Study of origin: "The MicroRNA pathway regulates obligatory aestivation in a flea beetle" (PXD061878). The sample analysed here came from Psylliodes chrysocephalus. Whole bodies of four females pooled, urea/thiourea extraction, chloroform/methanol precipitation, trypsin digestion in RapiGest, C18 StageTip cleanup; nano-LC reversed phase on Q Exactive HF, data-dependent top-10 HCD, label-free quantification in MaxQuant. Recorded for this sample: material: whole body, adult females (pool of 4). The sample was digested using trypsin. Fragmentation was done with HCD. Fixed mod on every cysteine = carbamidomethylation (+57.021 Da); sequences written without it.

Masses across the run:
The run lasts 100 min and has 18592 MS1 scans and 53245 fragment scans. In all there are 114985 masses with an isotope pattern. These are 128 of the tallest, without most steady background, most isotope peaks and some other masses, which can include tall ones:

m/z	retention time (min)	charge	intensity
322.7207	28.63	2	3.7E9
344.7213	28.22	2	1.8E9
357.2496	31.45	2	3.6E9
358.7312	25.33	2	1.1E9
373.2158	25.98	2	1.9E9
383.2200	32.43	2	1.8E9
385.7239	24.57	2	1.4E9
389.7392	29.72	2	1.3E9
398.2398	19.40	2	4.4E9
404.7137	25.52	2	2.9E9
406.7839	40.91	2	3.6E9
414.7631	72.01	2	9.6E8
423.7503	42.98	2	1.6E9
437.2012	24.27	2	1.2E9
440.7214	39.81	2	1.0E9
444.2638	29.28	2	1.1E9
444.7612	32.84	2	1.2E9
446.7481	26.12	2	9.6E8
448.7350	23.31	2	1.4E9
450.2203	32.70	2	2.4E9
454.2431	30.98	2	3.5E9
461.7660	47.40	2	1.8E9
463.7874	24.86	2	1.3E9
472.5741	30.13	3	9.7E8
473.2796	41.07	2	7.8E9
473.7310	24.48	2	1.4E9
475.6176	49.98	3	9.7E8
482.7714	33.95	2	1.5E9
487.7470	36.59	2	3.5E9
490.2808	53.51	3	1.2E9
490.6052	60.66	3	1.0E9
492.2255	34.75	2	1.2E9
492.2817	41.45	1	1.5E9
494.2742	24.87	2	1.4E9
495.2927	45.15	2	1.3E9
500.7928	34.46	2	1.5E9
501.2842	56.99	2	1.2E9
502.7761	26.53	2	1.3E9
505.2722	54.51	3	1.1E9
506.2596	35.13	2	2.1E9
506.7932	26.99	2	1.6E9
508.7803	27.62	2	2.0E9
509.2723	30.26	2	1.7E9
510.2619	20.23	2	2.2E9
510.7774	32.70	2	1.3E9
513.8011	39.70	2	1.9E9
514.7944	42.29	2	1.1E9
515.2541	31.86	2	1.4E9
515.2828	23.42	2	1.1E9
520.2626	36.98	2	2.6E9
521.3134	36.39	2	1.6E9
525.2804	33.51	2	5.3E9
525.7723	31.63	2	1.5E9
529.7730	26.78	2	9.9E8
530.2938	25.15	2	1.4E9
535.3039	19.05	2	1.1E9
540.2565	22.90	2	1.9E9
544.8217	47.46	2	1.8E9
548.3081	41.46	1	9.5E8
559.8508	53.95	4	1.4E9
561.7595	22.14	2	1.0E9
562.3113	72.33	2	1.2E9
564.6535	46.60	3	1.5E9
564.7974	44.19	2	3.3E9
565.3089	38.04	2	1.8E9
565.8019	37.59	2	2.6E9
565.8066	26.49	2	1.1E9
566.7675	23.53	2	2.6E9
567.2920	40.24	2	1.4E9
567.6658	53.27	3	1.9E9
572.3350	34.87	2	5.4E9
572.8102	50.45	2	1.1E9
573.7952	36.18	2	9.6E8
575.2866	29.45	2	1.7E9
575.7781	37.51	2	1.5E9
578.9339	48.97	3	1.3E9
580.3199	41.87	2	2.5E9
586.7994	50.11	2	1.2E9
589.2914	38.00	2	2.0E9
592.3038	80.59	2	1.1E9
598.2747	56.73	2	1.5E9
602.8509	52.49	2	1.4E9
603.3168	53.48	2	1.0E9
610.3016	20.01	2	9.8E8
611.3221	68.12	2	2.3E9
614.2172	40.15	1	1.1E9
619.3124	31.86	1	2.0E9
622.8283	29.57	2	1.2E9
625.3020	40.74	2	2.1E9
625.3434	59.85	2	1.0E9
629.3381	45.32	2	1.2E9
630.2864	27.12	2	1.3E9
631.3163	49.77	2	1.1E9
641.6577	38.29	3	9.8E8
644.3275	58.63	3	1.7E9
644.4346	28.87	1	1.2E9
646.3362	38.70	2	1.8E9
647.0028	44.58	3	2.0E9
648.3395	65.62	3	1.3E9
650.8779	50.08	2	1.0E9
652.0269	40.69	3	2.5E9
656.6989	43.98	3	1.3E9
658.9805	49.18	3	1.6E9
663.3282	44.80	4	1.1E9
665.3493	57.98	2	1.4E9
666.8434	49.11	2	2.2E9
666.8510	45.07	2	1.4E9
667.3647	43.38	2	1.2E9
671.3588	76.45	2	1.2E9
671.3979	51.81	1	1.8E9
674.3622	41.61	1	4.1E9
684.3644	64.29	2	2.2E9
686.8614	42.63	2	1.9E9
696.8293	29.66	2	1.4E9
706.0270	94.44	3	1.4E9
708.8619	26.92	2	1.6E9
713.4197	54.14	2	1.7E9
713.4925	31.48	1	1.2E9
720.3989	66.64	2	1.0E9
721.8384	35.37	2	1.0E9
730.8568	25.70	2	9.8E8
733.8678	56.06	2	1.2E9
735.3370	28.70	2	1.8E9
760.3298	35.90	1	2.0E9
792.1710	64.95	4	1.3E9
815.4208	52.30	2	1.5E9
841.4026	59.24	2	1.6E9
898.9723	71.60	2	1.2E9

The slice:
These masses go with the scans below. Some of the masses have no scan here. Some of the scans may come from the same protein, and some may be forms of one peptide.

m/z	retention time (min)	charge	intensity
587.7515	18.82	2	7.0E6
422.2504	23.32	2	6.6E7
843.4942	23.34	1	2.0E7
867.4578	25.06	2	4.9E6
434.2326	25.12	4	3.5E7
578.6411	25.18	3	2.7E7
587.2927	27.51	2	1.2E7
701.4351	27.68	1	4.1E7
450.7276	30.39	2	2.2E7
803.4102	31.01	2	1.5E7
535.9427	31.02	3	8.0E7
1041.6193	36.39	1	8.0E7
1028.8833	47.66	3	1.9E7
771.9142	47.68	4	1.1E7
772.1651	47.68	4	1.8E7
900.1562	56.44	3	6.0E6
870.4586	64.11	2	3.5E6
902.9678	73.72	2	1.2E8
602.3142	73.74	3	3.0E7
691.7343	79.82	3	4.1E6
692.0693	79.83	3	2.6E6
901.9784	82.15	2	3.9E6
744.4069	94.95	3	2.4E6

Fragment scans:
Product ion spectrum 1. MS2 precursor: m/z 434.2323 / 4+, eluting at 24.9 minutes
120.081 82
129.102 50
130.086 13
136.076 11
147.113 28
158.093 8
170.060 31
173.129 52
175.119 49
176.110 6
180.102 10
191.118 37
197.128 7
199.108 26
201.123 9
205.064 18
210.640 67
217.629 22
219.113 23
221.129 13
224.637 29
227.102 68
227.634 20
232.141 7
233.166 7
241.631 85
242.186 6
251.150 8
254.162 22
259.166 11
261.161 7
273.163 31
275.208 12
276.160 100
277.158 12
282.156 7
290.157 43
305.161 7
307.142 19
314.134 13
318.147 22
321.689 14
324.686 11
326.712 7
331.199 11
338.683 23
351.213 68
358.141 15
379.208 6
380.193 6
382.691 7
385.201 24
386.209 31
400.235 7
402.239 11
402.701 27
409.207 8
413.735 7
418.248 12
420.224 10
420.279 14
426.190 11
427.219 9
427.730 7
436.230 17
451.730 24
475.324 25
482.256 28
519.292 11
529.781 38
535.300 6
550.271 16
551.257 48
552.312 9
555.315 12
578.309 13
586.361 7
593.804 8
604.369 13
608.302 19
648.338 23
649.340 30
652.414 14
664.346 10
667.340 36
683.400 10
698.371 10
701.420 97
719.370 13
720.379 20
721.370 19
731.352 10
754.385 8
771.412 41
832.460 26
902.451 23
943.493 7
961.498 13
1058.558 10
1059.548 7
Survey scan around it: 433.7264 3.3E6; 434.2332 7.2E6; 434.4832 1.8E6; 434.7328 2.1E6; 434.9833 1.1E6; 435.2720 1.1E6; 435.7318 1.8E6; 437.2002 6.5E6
Ion assignments: 147.113 (y1); 275.208 (y2); 475.324 (y4); 604.369 (y5); 701.420 (y6); 351.213 (y6++); 832.460 (y7); 961.498 (y8); 1058.558 (y9); 529.781 (y9++); 578.309 (y10++); 385.201 (b3); 482.256 (b4); 241.631 (b4++); 290.157 (b5++); 338.683 (b6++); 902.451 (b8); 451.730 (b8++); 129.102 (y1-H2O); 130.086 (y1-NH3); 586.361 (y5-H2O); 943.493 (y8-H2O); 314.134 (int PES); 358.141 (int PEM); 427.219 (int PESL); 555.315 (int PESLK)
Possible peptides:
1. MPRPPPPEMPESLKK (0.99)

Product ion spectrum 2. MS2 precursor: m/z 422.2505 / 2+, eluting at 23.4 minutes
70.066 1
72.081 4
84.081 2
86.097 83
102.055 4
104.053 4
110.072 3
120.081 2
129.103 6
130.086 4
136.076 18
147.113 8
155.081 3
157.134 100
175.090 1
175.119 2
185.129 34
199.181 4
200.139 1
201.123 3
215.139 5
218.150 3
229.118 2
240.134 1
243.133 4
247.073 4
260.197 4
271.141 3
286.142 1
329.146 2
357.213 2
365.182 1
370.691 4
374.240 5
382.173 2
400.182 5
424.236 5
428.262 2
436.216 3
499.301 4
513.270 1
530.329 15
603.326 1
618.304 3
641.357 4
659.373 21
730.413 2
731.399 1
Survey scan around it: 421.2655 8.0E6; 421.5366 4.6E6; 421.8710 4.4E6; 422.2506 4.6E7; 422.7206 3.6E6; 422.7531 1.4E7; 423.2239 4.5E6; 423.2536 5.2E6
Ion assignments: 147.113 (y1); 260.197 (y2); 374.240 (y3); 530.329 (y5); 659.373 (y6); 185.129 (b2); 129.103 (y1-H2O); 130.086 (y1-NH3); 357.213 (y3-NH3); 641.357 (y6-H2O); 157.134 (a2); 215.139 (int LE-CO); 243.133 (int LE); 271.141 (int GVN); 286.142 (int EGV); 400.182 (int EGVN); 72.081 (imm V); 84.081 (imm K-NH3); 86.097 (imm L/I); 102.055 (imm E)
Possible peptides:
1. ALEGVNIK (0.85)

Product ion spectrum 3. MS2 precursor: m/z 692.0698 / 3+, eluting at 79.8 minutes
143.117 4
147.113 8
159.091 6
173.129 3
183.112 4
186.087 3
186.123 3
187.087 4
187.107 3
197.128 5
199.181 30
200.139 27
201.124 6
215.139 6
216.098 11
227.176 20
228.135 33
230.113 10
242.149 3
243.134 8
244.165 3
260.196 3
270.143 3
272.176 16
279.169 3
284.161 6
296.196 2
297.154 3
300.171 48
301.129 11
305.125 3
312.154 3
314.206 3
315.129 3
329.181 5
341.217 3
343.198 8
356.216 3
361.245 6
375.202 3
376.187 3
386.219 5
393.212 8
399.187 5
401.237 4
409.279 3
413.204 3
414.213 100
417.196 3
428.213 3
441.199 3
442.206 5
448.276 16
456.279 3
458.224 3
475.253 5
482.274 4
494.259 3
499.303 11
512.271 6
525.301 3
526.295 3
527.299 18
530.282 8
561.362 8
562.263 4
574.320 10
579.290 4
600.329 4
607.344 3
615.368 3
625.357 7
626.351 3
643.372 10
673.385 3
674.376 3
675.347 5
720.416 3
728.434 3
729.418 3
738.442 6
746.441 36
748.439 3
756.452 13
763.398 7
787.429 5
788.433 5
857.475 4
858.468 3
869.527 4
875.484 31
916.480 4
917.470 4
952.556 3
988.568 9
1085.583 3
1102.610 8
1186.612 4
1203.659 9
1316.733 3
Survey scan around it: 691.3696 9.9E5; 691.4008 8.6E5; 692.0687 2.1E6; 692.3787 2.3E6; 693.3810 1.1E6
Ion assignments: 147.113 (y1); 260.196 (y2); 361.245 (y3); 448.276 (y4); 561.362 (y5); 746.441 (y7); 875.484 (y8); 988.568 (y9); 1102.610 (y10); 1203.659 (y11); 1316.733 (y12); 227.176 (b2); 356.216 (b3); 530.282 (b5); 643.372 (b6); 756.452 (b7); 869.527 (b8); 272.176 (y5-H2O++); 728.434 (y7-H2O); 729.418 (y7-NH3); 857.475 (y8-H2O); 1085.583 (y10-NH3); 512.271 (b5-H2O); 625.357 (b6-H2O); 738.442 (b7-H2O); 199.181 (a2); 615.368 (a6); 296.196 (int SLL-H2O); 314.206 (int SLL); 315.129 (int EGQ); 329.181 (int ITN); 401.237 (int SSLL); 417.196 (int LESS); 428.213 (int LEGQ); 458.224 (int TNLE)
Possible peptides:
1. LLESSLLITNLEGQISTLK isolated at M+2 (0.99)

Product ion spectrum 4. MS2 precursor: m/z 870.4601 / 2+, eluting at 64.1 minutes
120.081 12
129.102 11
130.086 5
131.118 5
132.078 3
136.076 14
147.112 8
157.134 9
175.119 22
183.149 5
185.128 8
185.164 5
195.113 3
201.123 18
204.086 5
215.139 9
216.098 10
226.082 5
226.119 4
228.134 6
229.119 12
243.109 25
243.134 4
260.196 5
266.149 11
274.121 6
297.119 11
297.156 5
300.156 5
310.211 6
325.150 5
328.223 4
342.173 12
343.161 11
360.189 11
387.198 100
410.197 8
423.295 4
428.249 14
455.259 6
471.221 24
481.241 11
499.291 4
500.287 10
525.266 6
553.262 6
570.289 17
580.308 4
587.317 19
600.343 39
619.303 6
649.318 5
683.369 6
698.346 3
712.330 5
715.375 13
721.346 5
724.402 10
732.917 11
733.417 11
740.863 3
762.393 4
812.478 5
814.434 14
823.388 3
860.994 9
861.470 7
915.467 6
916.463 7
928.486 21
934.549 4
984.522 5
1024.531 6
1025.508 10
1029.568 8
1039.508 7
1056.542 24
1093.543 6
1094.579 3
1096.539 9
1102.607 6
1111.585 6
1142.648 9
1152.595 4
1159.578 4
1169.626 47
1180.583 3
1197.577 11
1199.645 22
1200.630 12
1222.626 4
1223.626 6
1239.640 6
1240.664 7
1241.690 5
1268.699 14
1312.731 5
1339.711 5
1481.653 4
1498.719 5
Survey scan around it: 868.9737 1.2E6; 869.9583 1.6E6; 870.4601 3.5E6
Ion assignments: none
Possible peptides: no reliable match

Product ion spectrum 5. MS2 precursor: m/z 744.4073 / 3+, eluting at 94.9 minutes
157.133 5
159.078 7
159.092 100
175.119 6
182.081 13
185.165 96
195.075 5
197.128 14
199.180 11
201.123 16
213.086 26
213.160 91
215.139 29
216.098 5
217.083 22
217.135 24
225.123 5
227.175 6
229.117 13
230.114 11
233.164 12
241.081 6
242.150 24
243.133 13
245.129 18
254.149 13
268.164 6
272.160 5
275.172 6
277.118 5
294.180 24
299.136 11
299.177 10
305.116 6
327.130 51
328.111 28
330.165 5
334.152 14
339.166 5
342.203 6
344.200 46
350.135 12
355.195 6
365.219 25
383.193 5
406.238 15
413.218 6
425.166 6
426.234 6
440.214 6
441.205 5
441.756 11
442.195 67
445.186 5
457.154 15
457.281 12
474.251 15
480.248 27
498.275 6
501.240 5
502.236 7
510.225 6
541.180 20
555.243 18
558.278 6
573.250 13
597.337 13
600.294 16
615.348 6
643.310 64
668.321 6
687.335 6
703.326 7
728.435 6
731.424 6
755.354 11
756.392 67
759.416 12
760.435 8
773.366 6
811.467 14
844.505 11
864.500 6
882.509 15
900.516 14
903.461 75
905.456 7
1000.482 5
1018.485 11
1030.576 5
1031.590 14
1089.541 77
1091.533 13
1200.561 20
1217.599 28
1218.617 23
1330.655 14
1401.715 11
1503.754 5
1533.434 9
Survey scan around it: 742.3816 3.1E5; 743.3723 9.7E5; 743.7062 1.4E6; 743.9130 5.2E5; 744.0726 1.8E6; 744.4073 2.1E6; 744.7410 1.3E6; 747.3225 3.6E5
Ion assignments: 294.180 (y2); 365.219 (y3); 480.248 (y4); 643.310 (y5); 756.392 (y6); 903.461 (y7); 1089.541 (y8); 1217.599 (y9); 1401.715 (y11); 213.160 (b2); 344.200 (b3); 457.281 (b4); 615.348 (b6); 728.435 (b7); 900.516 (b9); 1200.561 (y9-NH3); 600.294 (y9-H2O++); 597.337 (b6-H2O); 811.467 (b8-H2O); 882.509 (b9-H2O); 185.165 (a2); 159.078 (int GT); 197.128 (int TL-H2O); 215.139 (int TL); 242.150 (int LQ); 254.149 (int IGT-H2O); 272.160 (int IGT); 334.152 (int WF); 350.135 (int YDA); 159.092 (imm W)
Possible peptides:
1. IVMIGTLTALQWFIYDAFK isolated at M+1 (0.99)

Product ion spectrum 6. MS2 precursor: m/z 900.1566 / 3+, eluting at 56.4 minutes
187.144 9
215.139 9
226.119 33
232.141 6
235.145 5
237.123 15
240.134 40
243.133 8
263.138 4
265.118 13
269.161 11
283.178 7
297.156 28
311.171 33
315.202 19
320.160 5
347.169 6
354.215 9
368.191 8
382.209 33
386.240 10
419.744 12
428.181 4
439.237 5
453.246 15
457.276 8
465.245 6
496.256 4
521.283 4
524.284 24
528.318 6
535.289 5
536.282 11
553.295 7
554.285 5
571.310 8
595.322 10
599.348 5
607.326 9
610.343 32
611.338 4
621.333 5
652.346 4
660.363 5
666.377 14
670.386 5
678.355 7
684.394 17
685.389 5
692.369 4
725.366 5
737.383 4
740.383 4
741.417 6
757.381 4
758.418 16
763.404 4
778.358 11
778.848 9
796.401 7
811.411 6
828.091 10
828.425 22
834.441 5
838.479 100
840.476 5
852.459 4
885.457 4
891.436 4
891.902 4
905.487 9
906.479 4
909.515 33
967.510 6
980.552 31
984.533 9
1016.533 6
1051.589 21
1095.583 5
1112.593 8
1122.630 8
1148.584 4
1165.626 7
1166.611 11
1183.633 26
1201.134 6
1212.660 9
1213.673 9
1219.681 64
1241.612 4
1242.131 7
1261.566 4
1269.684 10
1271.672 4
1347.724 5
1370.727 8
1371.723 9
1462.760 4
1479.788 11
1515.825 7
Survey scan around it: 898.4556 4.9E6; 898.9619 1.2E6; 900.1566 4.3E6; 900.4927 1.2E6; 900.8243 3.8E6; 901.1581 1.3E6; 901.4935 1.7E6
Ion assignments: 315.202 (y3); 386.240 (y4); 457.276 (y5); 528.318 (y6); 599.348 (y7); 670.386 (y8); 838.479 (y10); 419.744 (y10++); 909.515 (y11); 980.552 (y12); 1051.589 (y13); 1122.630 (y14); 1219.681 (y15); 610.343 (y15++); 1347.724 (y17); 1515.825 (y19); 758.418 (y19++); 243.133 (b2); 571.310 (b5); 684.394 (b6); 741.417 (b7); 885.457 (b9); 984.533 (b10); 1112.593 (b12); 1183.633 (b13); 1479.788 (b17); 553.295 (b5-H2O); 554.285 (b5-NH3); 666.377 (b6-H2O); 811.411 (b8-NH3); 967.510 (b10-NH3); 1095.583 (b12-NH3); 1165.626 (b13-H2O); 1166.611 (b13-NH3); 1462.760 (b17-NH3); 215.139 (a2); 226.119 (int PAG); 240.134 (int AAP); 297.156 (int GAAP); 311.171 (int AAPA); 382.209 (int PAAAA); 453.246 (int PAAAAA); 465.245 (int PAGAPA)
Possible peptides:
1. ELITNIGSGVGAAPAGAPAAAAPAAAAAAPAK (0.99)

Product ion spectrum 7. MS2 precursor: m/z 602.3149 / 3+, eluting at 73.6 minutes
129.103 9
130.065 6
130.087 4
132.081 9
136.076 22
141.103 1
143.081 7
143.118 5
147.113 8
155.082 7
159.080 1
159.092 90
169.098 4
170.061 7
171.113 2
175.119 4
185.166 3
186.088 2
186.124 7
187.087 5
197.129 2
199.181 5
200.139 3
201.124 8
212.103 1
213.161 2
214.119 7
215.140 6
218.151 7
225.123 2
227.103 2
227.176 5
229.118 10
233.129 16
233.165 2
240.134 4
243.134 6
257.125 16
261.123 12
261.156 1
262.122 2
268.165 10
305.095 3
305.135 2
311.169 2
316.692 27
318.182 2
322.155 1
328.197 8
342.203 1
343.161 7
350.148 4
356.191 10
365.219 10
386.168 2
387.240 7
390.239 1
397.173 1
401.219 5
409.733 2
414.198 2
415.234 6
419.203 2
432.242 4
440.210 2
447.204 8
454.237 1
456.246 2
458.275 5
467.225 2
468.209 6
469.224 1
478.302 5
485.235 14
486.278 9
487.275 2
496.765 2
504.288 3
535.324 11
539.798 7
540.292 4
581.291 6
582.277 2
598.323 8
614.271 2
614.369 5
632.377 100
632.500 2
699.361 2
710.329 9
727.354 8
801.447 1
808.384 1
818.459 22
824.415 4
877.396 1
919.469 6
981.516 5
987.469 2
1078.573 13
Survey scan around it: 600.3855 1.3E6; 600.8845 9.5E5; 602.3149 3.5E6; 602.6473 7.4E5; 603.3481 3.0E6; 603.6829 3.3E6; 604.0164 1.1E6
Ion assignments: 147.113 (y1); 218.151 (y2); 365.219 (y3); 478.302 (y4); 535.324 (y5); 268.165 (y5++); 632.377 (y6); 316.692 (y6++); 818.459 (y7); 409.733 (y7++); 981.516 (y8); 1078.573 (y9); 143.081 (b2); 257.125 (b3); 356.191 (b4); 485.235 (b5); 598.323 (b6); 824.415 (b8); 987.469 (b9); 129.103 (y1-H2O); 130.087 (y1-NH3); 200.139 (y2-H2O); 201.124 (y2-NH3); 401.219 (y7-NH3++); 467.225 (b5-H2O); 468.209 (b5-NH3); 581.291 (b6-NH3); 710.329 (b7-NH3); 328.197 (a4); 143.118 (int GL-CO); 155.082 (int PG); 171.113 (int GL); 186.088 (int AN); 186.124 (int NV-CO); 214.119 (int NV); 215.140 (int EI-CO); 225.123 (int EI-H2O); 227.103 (int EP); 229.118 (int VE); 233.129 (int PY-CO); 243.134 (int EI); 261.123 (int PY); 318.182 (int GLF); 322.155 (int YW-CO); 342.203 (int VEI); 343.161 (int NVE); 350.148 (int YW); 414.198 (int ANVE); 415.234 (int PGLF); 447.204 (int PYW); 456.246 (int NVEI); 136.076 (imm Y); 159.092 (imm W)
Possible peptides:
1. AANVEIEPYWPGLFAK (0.99)

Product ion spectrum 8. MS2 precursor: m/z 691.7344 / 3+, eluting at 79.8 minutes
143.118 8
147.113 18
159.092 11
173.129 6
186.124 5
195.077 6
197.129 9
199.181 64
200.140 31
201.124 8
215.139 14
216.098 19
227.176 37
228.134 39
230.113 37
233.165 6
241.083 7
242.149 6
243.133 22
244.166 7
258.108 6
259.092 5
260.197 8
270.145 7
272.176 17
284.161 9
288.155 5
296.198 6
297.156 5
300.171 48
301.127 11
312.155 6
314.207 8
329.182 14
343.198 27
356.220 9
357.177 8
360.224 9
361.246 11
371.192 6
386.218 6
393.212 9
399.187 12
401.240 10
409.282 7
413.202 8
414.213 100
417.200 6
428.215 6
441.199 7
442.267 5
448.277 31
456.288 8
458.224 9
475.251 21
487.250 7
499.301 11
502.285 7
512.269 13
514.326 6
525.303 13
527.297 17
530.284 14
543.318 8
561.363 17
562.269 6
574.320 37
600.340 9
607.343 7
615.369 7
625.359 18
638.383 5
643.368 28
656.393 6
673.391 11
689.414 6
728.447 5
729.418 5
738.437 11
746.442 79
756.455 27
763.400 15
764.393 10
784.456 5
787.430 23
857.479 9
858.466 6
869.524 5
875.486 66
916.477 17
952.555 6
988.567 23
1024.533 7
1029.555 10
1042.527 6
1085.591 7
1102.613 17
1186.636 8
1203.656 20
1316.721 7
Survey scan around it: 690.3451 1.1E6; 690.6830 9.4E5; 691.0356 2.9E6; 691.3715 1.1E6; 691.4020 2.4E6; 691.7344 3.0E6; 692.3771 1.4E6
Ion assignments: 147.113 (y1); 260.197 (y2); 361.246 (y3); 448.277 (y4); 561.363 (y5); 689.414 (y6); 746.442 (y7); 875.486 (y8); 988.567 (y9); 1102.613 (y10); 1203.656 (y11); 227.176 (b2); 356.220 (b3); 530.284 (b5); 643.368 (b6); 756.455 (b7); 272.176 (y5-H2O++); 729.418 (y7-NH3); 857.479 (y8-H2O); 858.466 (y8-NH3); 1085.591 (y10-NH3); 1186.636 (y11-NH3); 512.269 (b5-H2O); 625.359 (b6-H2O); 738.437 (b7-H2O); 199.181 (a2); 502.285 (a5); 615.369 (a6); 270.145 (int SSL-H2O); 288.155 (int SSL); 296.198 (int SLL-H2O); 314.207 (int SLL); 329.182 (int ITN); 357.177 (int NLE); 401.240 (int SSLL); 417.200 (int LESS); 428.215 (int LEGQ); 442.267 (int LITN); 458.224 (int TNLE)
Possible peptides:
1. LLESSLLITNLEGQISTLK isolated at M+1 (0.99)

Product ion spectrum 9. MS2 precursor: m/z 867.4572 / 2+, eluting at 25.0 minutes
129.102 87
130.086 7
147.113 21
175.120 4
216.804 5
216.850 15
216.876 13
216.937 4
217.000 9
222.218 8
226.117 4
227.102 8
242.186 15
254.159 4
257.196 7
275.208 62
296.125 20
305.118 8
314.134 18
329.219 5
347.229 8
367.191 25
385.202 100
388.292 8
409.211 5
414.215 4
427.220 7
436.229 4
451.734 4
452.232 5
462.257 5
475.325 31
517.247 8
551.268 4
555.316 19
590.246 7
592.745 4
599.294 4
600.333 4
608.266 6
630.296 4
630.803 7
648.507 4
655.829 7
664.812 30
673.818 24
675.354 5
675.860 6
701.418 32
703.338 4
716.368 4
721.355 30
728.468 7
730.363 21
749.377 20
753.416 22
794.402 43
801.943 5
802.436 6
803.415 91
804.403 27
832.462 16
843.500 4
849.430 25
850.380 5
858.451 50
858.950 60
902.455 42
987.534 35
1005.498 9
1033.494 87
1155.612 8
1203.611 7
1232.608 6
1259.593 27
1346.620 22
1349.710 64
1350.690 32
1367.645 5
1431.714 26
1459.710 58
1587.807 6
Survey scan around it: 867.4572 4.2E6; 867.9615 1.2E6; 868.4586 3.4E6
The same neutral mass as scan 1, in a different charge state and at about the same time. Shared peaks include scan 1's b3, b8, b8++, y1, y2, y4, y6 and y7.
Ion assignments: 147.113 (y1); 275.208 (y2); 388.292 (y3); 475.325 (y4); 701.418 (y6); 832.462 (y7); 1155.612 (y10); 1349.710 (y12); 675.354 (y12++); 753.416 (y13++); 801.943 (y14++); 385.202 (b3); 902.455 (b8); 451.734 (b8++); 1033.494 (b9); 517.247 (b9++); 1259.593 (b11); 630.296 (b11++); 1346.620 (b12); 673.818 (b12++); 1459.710 (b13); 730.363 (b13++); 1587.807 (b14); 794.402 (b14++); 129.102 (y1-H2O); 130.086 (y1-NH3); 257.196 (y2-H2O); 367.191 (b3-H2O); 664.812 (b12-H2O++); 721.355 (b13-H2O++); 1005.498 (a9); 1431.714 (a13); 858.451 (p-H2O++); 858.950 (p-NH3++); 227.102 (int PE); 242.186 (int LK); 254.159 (int PR); 296.125 (int PES-H2O); 314.134 (int PES); 329.219 (int SLK); 427.220 (int PESL); 555.316 (int PESLK); 675.860 (y12++ isotope)
Possible peptides:
1. MPRPPPPEMPESLKK (0.99)

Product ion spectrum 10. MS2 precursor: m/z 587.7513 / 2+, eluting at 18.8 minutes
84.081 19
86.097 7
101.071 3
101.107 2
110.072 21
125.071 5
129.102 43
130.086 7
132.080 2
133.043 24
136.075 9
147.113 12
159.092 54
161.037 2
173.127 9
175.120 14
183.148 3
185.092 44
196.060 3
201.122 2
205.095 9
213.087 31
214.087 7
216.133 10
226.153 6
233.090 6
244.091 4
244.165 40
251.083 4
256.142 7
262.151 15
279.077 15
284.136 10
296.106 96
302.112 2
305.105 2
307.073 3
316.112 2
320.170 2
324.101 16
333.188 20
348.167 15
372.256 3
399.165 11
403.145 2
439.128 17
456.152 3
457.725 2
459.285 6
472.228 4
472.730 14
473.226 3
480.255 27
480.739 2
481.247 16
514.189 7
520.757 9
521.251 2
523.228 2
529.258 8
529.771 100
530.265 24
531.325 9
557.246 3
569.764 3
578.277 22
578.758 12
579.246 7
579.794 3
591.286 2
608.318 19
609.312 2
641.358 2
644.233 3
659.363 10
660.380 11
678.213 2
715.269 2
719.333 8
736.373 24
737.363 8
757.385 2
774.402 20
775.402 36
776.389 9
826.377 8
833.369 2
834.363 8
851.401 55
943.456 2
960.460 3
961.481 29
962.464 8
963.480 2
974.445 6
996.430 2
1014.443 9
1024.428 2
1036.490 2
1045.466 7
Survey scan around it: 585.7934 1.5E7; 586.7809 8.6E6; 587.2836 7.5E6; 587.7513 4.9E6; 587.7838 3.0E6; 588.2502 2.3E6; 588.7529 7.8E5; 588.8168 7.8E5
Ion assignments: none
Possible peptides: unknown

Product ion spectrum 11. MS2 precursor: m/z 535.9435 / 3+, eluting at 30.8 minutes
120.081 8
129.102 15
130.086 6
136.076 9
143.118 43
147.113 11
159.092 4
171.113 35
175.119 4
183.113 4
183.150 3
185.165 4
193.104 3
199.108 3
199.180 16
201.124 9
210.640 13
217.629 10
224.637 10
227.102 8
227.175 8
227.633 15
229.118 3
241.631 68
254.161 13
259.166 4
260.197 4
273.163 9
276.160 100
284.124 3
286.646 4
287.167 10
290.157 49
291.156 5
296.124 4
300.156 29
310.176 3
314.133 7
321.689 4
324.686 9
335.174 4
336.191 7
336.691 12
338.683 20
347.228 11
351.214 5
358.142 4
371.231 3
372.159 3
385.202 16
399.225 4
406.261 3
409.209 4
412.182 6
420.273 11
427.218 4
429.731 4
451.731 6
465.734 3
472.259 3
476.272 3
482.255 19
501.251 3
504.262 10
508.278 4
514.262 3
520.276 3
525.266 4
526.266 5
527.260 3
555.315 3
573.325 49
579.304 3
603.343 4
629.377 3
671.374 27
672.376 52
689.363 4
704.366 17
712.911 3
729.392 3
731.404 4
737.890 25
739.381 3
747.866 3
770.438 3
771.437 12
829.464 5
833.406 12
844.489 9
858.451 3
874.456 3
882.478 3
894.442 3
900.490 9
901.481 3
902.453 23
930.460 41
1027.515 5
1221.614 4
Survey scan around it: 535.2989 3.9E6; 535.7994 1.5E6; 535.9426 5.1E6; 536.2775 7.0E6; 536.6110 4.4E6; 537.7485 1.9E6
Relative to scan 9, this peptide measures about 128.09 Da lighter. Recurring here: that scan's b3, b8, b8++ and y1. Moved by the same mass: scan 9's y3 to 260.197 (y2 here), y4 to 347.228 (y3 here), y6 to 573.325 (y5 here), y7 to 704.366 (y6 here), y10 to 1027.515 (y9 here).
Ion assignments: 147.113 (y1); 260.197 (y2); 347.228 (y3); 476.272 (y4); 573.325 (y5); 287.167 (y5++); 704.366 (y6); 833.406 (y7); 930.460 (y8); 465.734 (y8++); 1027.515 (y9); 514.262 (y9++); 1221.614 (y11); 689.363 (y12++); 737.890 (y13++); 385.202 (b3); 193.104 (b3++); 482.255 (b4); 241.631 (b4++); 579.304 (b5); 290.157 (b5++); 338.683 (b6++); 902.453 (b8); 451.731 (b8++); 129.102 (y1-H2O); 130.086 (y1-NH3); 555.315 (y5-H2O); 874.456 (a8); 296.124 (int PES-H2O); 314.133 (int PES); 351.214 (int PRP); 358.142 (int PEM); 427.218 (int PESL)
Possible peptides:
1. MPRPPPPEMPESLK (0.99)
Probable second peptide in the scan: GIEVPADQLK (2+, m/z 535.30): 171.113 (b2); 300.156 (b3); 399.225 (b4); 671.374 (y6); 770.438 (y7)

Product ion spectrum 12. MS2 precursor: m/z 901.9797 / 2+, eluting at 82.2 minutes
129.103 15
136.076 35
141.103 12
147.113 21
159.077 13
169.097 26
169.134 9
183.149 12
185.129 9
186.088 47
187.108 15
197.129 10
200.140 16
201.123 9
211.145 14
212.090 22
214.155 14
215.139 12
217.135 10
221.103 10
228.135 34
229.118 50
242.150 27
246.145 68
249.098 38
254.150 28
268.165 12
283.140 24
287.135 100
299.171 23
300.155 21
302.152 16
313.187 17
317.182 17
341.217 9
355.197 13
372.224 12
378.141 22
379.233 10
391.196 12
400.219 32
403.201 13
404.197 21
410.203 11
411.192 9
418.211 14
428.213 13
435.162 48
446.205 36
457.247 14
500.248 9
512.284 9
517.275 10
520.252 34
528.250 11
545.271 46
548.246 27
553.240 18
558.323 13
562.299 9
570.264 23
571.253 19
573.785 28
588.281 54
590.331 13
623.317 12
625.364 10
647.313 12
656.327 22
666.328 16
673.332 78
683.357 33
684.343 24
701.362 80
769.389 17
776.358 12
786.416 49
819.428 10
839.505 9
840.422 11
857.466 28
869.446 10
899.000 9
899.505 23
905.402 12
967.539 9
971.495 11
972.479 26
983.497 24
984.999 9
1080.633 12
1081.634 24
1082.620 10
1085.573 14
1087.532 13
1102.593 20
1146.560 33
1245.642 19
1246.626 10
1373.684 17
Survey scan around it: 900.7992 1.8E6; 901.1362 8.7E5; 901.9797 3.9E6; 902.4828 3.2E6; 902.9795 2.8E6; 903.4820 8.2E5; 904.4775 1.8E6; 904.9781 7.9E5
Ion assignments: 246.145 (y2); 317.182 (y3); 558.323 (y5); 1102.593 (y10); 159.077 (b2); 287.135 (b3); 400.219 (b4); 457.247 (b5); 588.281 (b6); 701.362 (b7); 869.446 (b9); 983.497 (b10); 1146.560 (b11); 1245.642 (b12); 1373.684 (b13); 228.135 (y2-H2O); 229.118 (y2-NH3); 299.171 (y3-H2O); 300.155 (y3-NH3); 1085.573 (y10-NH3); 570.264 (b6-H2O); 571.253 (b6-NH3); 683.357 (b7-H2O); 684.343 (b7-NH3); 372.224 (a4); 283.140 (int PAN); 302.152 (int IGM); 313.187 (int QLA); 341.217 (int VQL); 391.196 (int YVQ); 446.205 (int PANY); 545.271 (int PANYV); 673.332 (int PANYVQ); 136.076 (imm Y)
Possible peptides:
1. TGQIGMLPANYVQLANI (0.99)

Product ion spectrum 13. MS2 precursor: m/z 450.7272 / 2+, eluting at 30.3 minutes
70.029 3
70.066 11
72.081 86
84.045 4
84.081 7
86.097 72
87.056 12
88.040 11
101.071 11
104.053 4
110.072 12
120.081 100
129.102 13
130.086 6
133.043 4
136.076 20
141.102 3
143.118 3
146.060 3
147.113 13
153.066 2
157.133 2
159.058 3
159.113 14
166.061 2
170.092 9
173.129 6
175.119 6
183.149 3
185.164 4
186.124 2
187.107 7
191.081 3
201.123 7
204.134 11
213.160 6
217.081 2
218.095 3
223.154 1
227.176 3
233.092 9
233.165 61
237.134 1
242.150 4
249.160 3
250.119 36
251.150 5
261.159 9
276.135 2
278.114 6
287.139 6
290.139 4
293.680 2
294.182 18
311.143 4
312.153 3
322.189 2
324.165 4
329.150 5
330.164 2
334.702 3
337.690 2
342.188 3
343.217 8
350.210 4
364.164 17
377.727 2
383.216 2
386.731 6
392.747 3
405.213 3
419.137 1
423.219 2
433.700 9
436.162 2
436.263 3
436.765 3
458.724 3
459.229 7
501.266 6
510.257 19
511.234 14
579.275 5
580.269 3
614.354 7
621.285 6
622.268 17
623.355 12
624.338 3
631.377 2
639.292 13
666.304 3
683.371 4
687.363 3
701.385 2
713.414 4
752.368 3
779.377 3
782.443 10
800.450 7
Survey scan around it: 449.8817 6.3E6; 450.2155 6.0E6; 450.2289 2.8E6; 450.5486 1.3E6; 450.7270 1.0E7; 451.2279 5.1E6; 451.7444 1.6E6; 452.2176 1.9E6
Ion assignments: 147.113 (y1); 204.134 (y2); 364.164 (y3); 511.234 (y4); 639.292 (y5); 752.368 (y6); 261.159 (b2); 129.102 (y1-H2O); 130.086 (y1-NH3); 186.124 (y2-H2O); 187.107 (y2-NH3); 622.268 (y5-NH3); 233.165 (a2); 436.162 (int QFC); 84.045 (imm Q-NH3); 84.081 (imm K-NH3); 86.097 (imm L/I); 101.071 (imm Q); 120.081 (imm F); 133.043 (imm C(cam))
Possible peptides:
1. FLQFCGK isolated at M+1 (0.90)

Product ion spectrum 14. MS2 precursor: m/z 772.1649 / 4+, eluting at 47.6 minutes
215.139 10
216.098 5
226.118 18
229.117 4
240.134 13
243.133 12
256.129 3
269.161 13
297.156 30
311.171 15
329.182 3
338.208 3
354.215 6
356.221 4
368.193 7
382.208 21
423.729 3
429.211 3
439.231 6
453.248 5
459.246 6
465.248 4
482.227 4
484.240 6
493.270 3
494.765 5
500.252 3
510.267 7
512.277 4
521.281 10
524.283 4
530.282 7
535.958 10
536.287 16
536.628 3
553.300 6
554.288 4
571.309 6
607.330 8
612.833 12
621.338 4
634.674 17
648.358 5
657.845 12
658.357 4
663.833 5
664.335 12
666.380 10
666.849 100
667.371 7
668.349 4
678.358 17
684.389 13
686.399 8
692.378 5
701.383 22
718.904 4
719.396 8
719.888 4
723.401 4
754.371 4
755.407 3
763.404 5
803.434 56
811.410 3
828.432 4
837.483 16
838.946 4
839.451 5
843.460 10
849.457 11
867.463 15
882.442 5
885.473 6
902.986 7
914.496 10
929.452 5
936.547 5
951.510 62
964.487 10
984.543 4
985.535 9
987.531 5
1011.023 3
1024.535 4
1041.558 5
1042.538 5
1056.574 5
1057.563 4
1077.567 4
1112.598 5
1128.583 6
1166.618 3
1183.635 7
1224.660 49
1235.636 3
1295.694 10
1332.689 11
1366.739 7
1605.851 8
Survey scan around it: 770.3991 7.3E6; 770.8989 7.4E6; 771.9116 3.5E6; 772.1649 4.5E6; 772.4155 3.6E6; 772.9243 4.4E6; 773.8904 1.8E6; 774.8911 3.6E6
Ion assignments: 701.383 (y6); 843.460 (y8); 914.496 (y9); 985.535 (y10); 493.270 (y10++); 329.182 (y10+++); 1056.574 (y11); 1224.660 (y13); 612.833 (y13++); 1295.694 (y14); 648.358 (y14++); 1366.739 (y15); 719.396 (y16++); 1605.851 (y18); 803.434 (y18++); 535.958 (y18+++); 838.946 (y19++); 867.463 (y20++); 902.986 (y21++); 951.510 (y22++); 634.674 (y22+++); 658.357 (y23+++); 243.133 (b2); 356.221 (b3); 571.309 (b5); 684.389 (b6); 885.473 (b9); 984.543 (b10); 1041.558 (b11); 1112.598 (b12); 1183.635 (b13); 1042.538 (y25-NH3++); 338.208 (b3-H2O); 553.300 (b5-H2O); 554.288 (b5-NH3); 666.380 (b6-H2O); 667.371 (b6-NH3); 723.401 (b7-H2O); 811.410 (b8-NH3); 1024.535 (b11-NH3); 1166.618 (b13-NH3); 215.139 (a2); 216.098 (int TN); 226.118 (int PAG); 240.134 (int AAP); 297.156 (int GAAP); 311.171 (int AAPA); 382.208 (int PAAAA); 453.248 (int PAAAAA); 465.248 (int PAGAPA); 839.451 (y19++ isotope)
Possible peptides:
1. ELITNIGSGVGAAPAGAPAAAAPAAAAAAPAKEEK isolated at M+1 (0.99)

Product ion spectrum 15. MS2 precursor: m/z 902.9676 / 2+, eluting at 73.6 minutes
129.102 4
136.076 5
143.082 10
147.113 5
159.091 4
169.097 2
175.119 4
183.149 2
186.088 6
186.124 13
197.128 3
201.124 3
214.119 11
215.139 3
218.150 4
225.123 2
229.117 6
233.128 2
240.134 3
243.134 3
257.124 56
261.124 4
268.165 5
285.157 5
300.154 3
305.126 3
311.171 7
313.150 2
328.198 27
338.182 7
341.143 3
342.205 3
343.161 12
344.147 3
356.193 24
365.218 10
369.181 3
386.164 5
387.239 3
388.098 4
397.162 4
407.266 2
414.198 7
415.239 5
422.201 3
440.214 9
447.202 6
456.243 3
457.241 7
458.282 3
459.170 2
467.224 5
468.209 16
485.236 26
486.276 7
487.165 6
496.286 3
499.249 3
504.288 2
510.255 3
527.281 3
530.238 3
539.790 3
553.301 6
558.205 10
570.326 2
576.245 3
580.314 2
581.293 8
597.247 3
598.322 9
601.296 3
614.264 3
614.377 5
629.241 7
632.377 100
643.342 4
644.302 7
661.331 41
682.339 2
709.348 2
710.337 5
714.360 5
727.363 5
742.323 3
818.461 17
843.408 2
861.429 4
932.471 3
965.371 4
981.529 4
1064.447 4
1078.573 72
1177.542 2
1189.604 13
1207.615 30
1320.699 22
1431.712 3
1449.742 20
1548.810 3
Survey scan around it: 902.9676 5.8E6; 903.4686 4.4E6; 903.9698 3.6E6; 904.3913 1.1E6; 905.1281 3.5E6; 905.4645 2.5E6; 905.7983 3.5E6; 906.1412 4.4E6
The same neutral mass as scan 7, in a different charge state and at about the same time. Recurring here: scan 7's b6, y1, y2, y3, y6, y7, y8 and y9.
Ion assignments: 147.113 (y1); 218.150 (y2); 365.218 (y3); 632.377 (y6); 818.461 (y7); 981.529 (y8); 1078.573 (y9); 539.790 (y9++); 1207.615 (y10); 1320.699 (y11); 1449.742 (y12); 1548.810 (y13); 143.082 (b2); 257.124 (b3); 356.193 (b4); 485.236 (b5); 598.322 (b6); 727.363 (b7); 129.102 (y1-H2O); 201.124 (y2-NH3); 1189.604 (y10-H2O); 338.182 (b4-H2O); 467.224 (b5-H2O); 468.209 (b5-NH3); 580.314 (b6-H2O); 581.293 (b6-NH3); 709.348 (b7-H2O); 710.337 (b7-NH3); 328.198 (a4); 457.241 (a5); 570.326 (a6); 186.088 (int AN); 186.124 (int NV-CO); 214.119 (int NV); 215.139 (int EI-CO); 225.123 (int EI-H2O); 229.117 (int VE); 233.128 (int PY-CO); 243.134 (int EI); 261.124 (int PY); 268.165 (int PGL); 285.157 (int ANV); 342.205 (int VEI); 343.161 (int NVE); 414.198 (int ANVE); 447.202 (int PYW); 456.243 (int NVEI); 576.245 (int EPYW); 714.360 (int PYWPGL); 136.076 (imm Y); 159.091 (imm W)
Possible peptides:
1. AANVEIEPYWPGLFAK (0.99)

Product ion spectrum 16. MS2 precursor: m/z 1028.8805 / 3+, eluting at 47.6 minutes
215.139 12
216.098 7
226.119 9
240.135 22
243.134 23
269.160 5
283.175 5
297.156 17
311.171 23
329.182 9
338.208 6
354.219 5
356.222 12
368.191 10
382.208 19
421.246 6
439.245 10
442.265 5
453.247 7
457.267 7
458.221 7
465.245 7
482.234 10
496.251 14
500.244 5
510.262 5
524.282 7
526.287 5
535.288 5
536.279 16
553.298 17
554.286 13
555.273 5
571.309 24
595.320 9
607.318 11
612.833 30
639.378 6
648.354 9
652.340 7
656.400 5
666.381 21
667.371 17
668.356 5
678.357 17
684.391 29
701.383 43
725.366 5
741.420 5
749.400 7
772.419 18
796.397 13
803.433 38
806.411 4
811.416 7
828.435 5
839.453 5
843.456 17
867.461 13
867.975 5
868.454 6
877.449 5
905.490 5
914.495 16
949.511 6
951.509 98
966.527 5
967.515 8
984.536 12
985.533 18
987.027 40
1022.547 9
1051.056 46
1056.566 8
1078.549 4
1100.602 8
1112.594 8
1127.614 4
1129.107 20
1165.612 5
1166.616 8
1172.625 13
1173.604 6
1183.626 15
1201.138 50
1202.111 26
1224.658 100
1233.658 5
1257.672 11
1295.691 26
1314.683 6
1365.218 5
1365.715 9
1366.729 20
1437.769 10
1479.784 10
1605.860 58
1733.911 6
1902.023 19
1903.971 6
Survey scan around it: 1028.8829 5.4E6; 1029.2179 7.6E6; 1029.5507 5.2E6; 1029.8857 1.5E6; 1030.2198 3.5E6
Relative to scan 6, the neutral mass is about 386.17 Da heavier. Shared peaks include that scan's b2, b5, b6, b7, b10, b12, b13 and b17. Moved by the same mass: scan 6's y3 to 701.383 (y6 here), y4 to 772.419 (y7 here), y5 to 843.456 (y8 here), y6 to 914.495 (y9 here), y7 to 985.533 (y10 here).
Ion assignments: 701.383 (y6); 772.419 (y7); 843.456 (y8); 914.495 (y9); 985.533 (y10); 1056.566 (y11); 1127.614 (y12); 1224.658 (y13); 612.833 (y13++); 1295.691 (y14); 648.354 (y14++); 1366.729 (y15); 1437.769 (y16); 1605.860 (y18); 803.433 (y18++); 1733.911 (y20); 867.461 (y20++); 1902.023 (y22); 951.509 (y22++); 987.027 (y23++); 1022.547 (y24++); 1051.056 (y25++); 1100.602 (y26++); 1129.107 (y27++); 1172.625 (y28++); 1201.138 (y29++); 1257.672 (y30++); 1314.683 (y31++); 1365.218 (y32++); 243.134 (b2); 356.222 (b3); 457.267 (b4); 571.309 (b5); 684.391 (b6); 741.420 (b7); 984.536 (b10); 1112.594 (b12); 1183.626 (b13); 1479.784 (b17); 338.208 (b3-H2O); 553.298 (b5-H2O); 554.286 (b5-NH3); 666.381 (b6-H2O); 667.371 (b6-NH3); 811.416 (b8-NH3); 966.527 (b10-H2O); 967.515 (b10-NH3); 1165.612 (b13-H2O); 1166.616 (b13-NH3); 215.139 (a2); 656.400 (a6); 216.098 (int TN); 226.119 (int PAG); 240.135 (int AAP); 297.156 (int GAAP); 311.171 (int AAPA); 329.182 (int ITN); 382.208 (int PAAAA); 442.265 (int LITN); 453.247 (int PAAAAA); 465.245 (int PAGAPA); 1365.715 (y32++ isotope)
Possible peptides:
1. ELITNIGSGVGAAPAGAPAAAAPAAAAAAPAKEEK (0.99)

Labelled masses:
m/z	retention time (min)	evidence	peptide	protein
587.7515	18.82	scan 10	unknown	-
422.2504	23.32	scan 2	ALEGVNIK	Large ribosomal subunit protein P1 (A0A9P0D725)
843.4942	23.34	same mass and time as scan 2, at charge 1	ALEGVNIK	Large ribosomal subunit protein P1 (A0A9P0D725)
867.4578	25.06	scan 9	MPRPPPPEMPESLKK	Phosphate carrier protein, mitochondrial (A0A9P0CVK1)
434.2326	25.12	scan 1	MPRPPPPEMPESLKK	Phosphate carrier protein, mitochondrial (A0A9P0CVK1)
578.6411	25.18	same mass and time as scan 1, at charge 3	MPRPPPPEMPESLKK	Phosphate carrier protein, mitochondrial (A0A9P0CVK1)
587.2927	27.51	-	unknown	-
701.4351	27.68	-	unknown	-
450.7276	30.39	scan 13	FLQFCGK isolated at M+1	-
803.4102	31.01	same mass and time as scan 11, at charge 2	MPRPPPPEMPESLK	Phosphate carrier protein, mitochondrial (A0A9P0CVK1)
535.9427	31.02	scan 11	MPRPPPPEMPESLK	Phosphate carrier protein, mitochondrial (A0A9P0CVK1)
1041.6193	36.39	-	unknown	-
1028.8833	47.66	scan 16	ELITNIGSGVGAAPAGAPAAAAPAAAAAAPAKEEK	Large ribosomal subunit protein P1 (A0A9P0D725)
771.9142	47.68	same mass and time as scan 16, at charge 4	ELITNIGSGVGAAPAGAPAAAAPAAAAAAPAKEEK	Large ribosomal subunit protein P1 (A0A9P0D725)
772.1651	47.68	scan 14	ELITNIGSGVGAAPAGAPAAAAPAAAAAAPAKEEK isolated at M+1	Large ribosomal subunit protein P1 (A0A9P0D725)
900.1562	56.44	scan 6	ELITNIGSGVGAAPAGAPAAAAPAAAAAAPAK	Large ribosomal subunit protein P1 (A0A9P0D725)
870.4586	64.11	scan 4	unknown	-
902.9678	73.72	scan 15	AANVEIEPYWPGLFAK	Large ribosomal subunit protein P1 (A0A9P0D725)
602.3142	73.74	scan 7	AANVEIEPYWPGLFAK	Large ribosomal subunit protein P1 (A0A9P0D725)
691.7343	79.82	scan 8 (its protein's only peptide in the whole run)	LLESSLLITNLEGQISTLK isolated at M+1	Uncharacterized protein (A0A9P0GJL3) (rests on one peptide)
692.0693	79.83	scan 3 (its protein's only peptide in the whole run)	LLESSLLITNLEGQISTLK isolated at M+2	Uncharacterized protein (A0A9P0GJL3) (rests on one peptide)
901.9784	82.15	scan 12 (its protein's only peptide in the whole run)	TGQIGMLPANYVQLANI	LIM and SH3 domain protein Lasp (A0A9P0CU21) (rests on one peptide)
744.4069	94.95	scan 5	IVMIGTLTALQWFIYDAFK isolated at M+1	Phosphate carrier protein, mitochondrial (A0A9P0CVK1)

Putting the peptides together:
- Scans 1, 5, 9 and 11: 3 peptides of Phosphate carrier protein, mitochondrial (PSYICH_LOCUS10492, A0A9P0CVK1). These scans cover residues 315-333 and 338-352 of its 358 residues.
- Scans 2, 6, 7, 14, 15 and 16: 4 peptides of Large ribosomal subunit protein P1 (PSYICH_LOCUS11176, A0A9P0D725). These scans cover residues 34-92 of its 111 residues.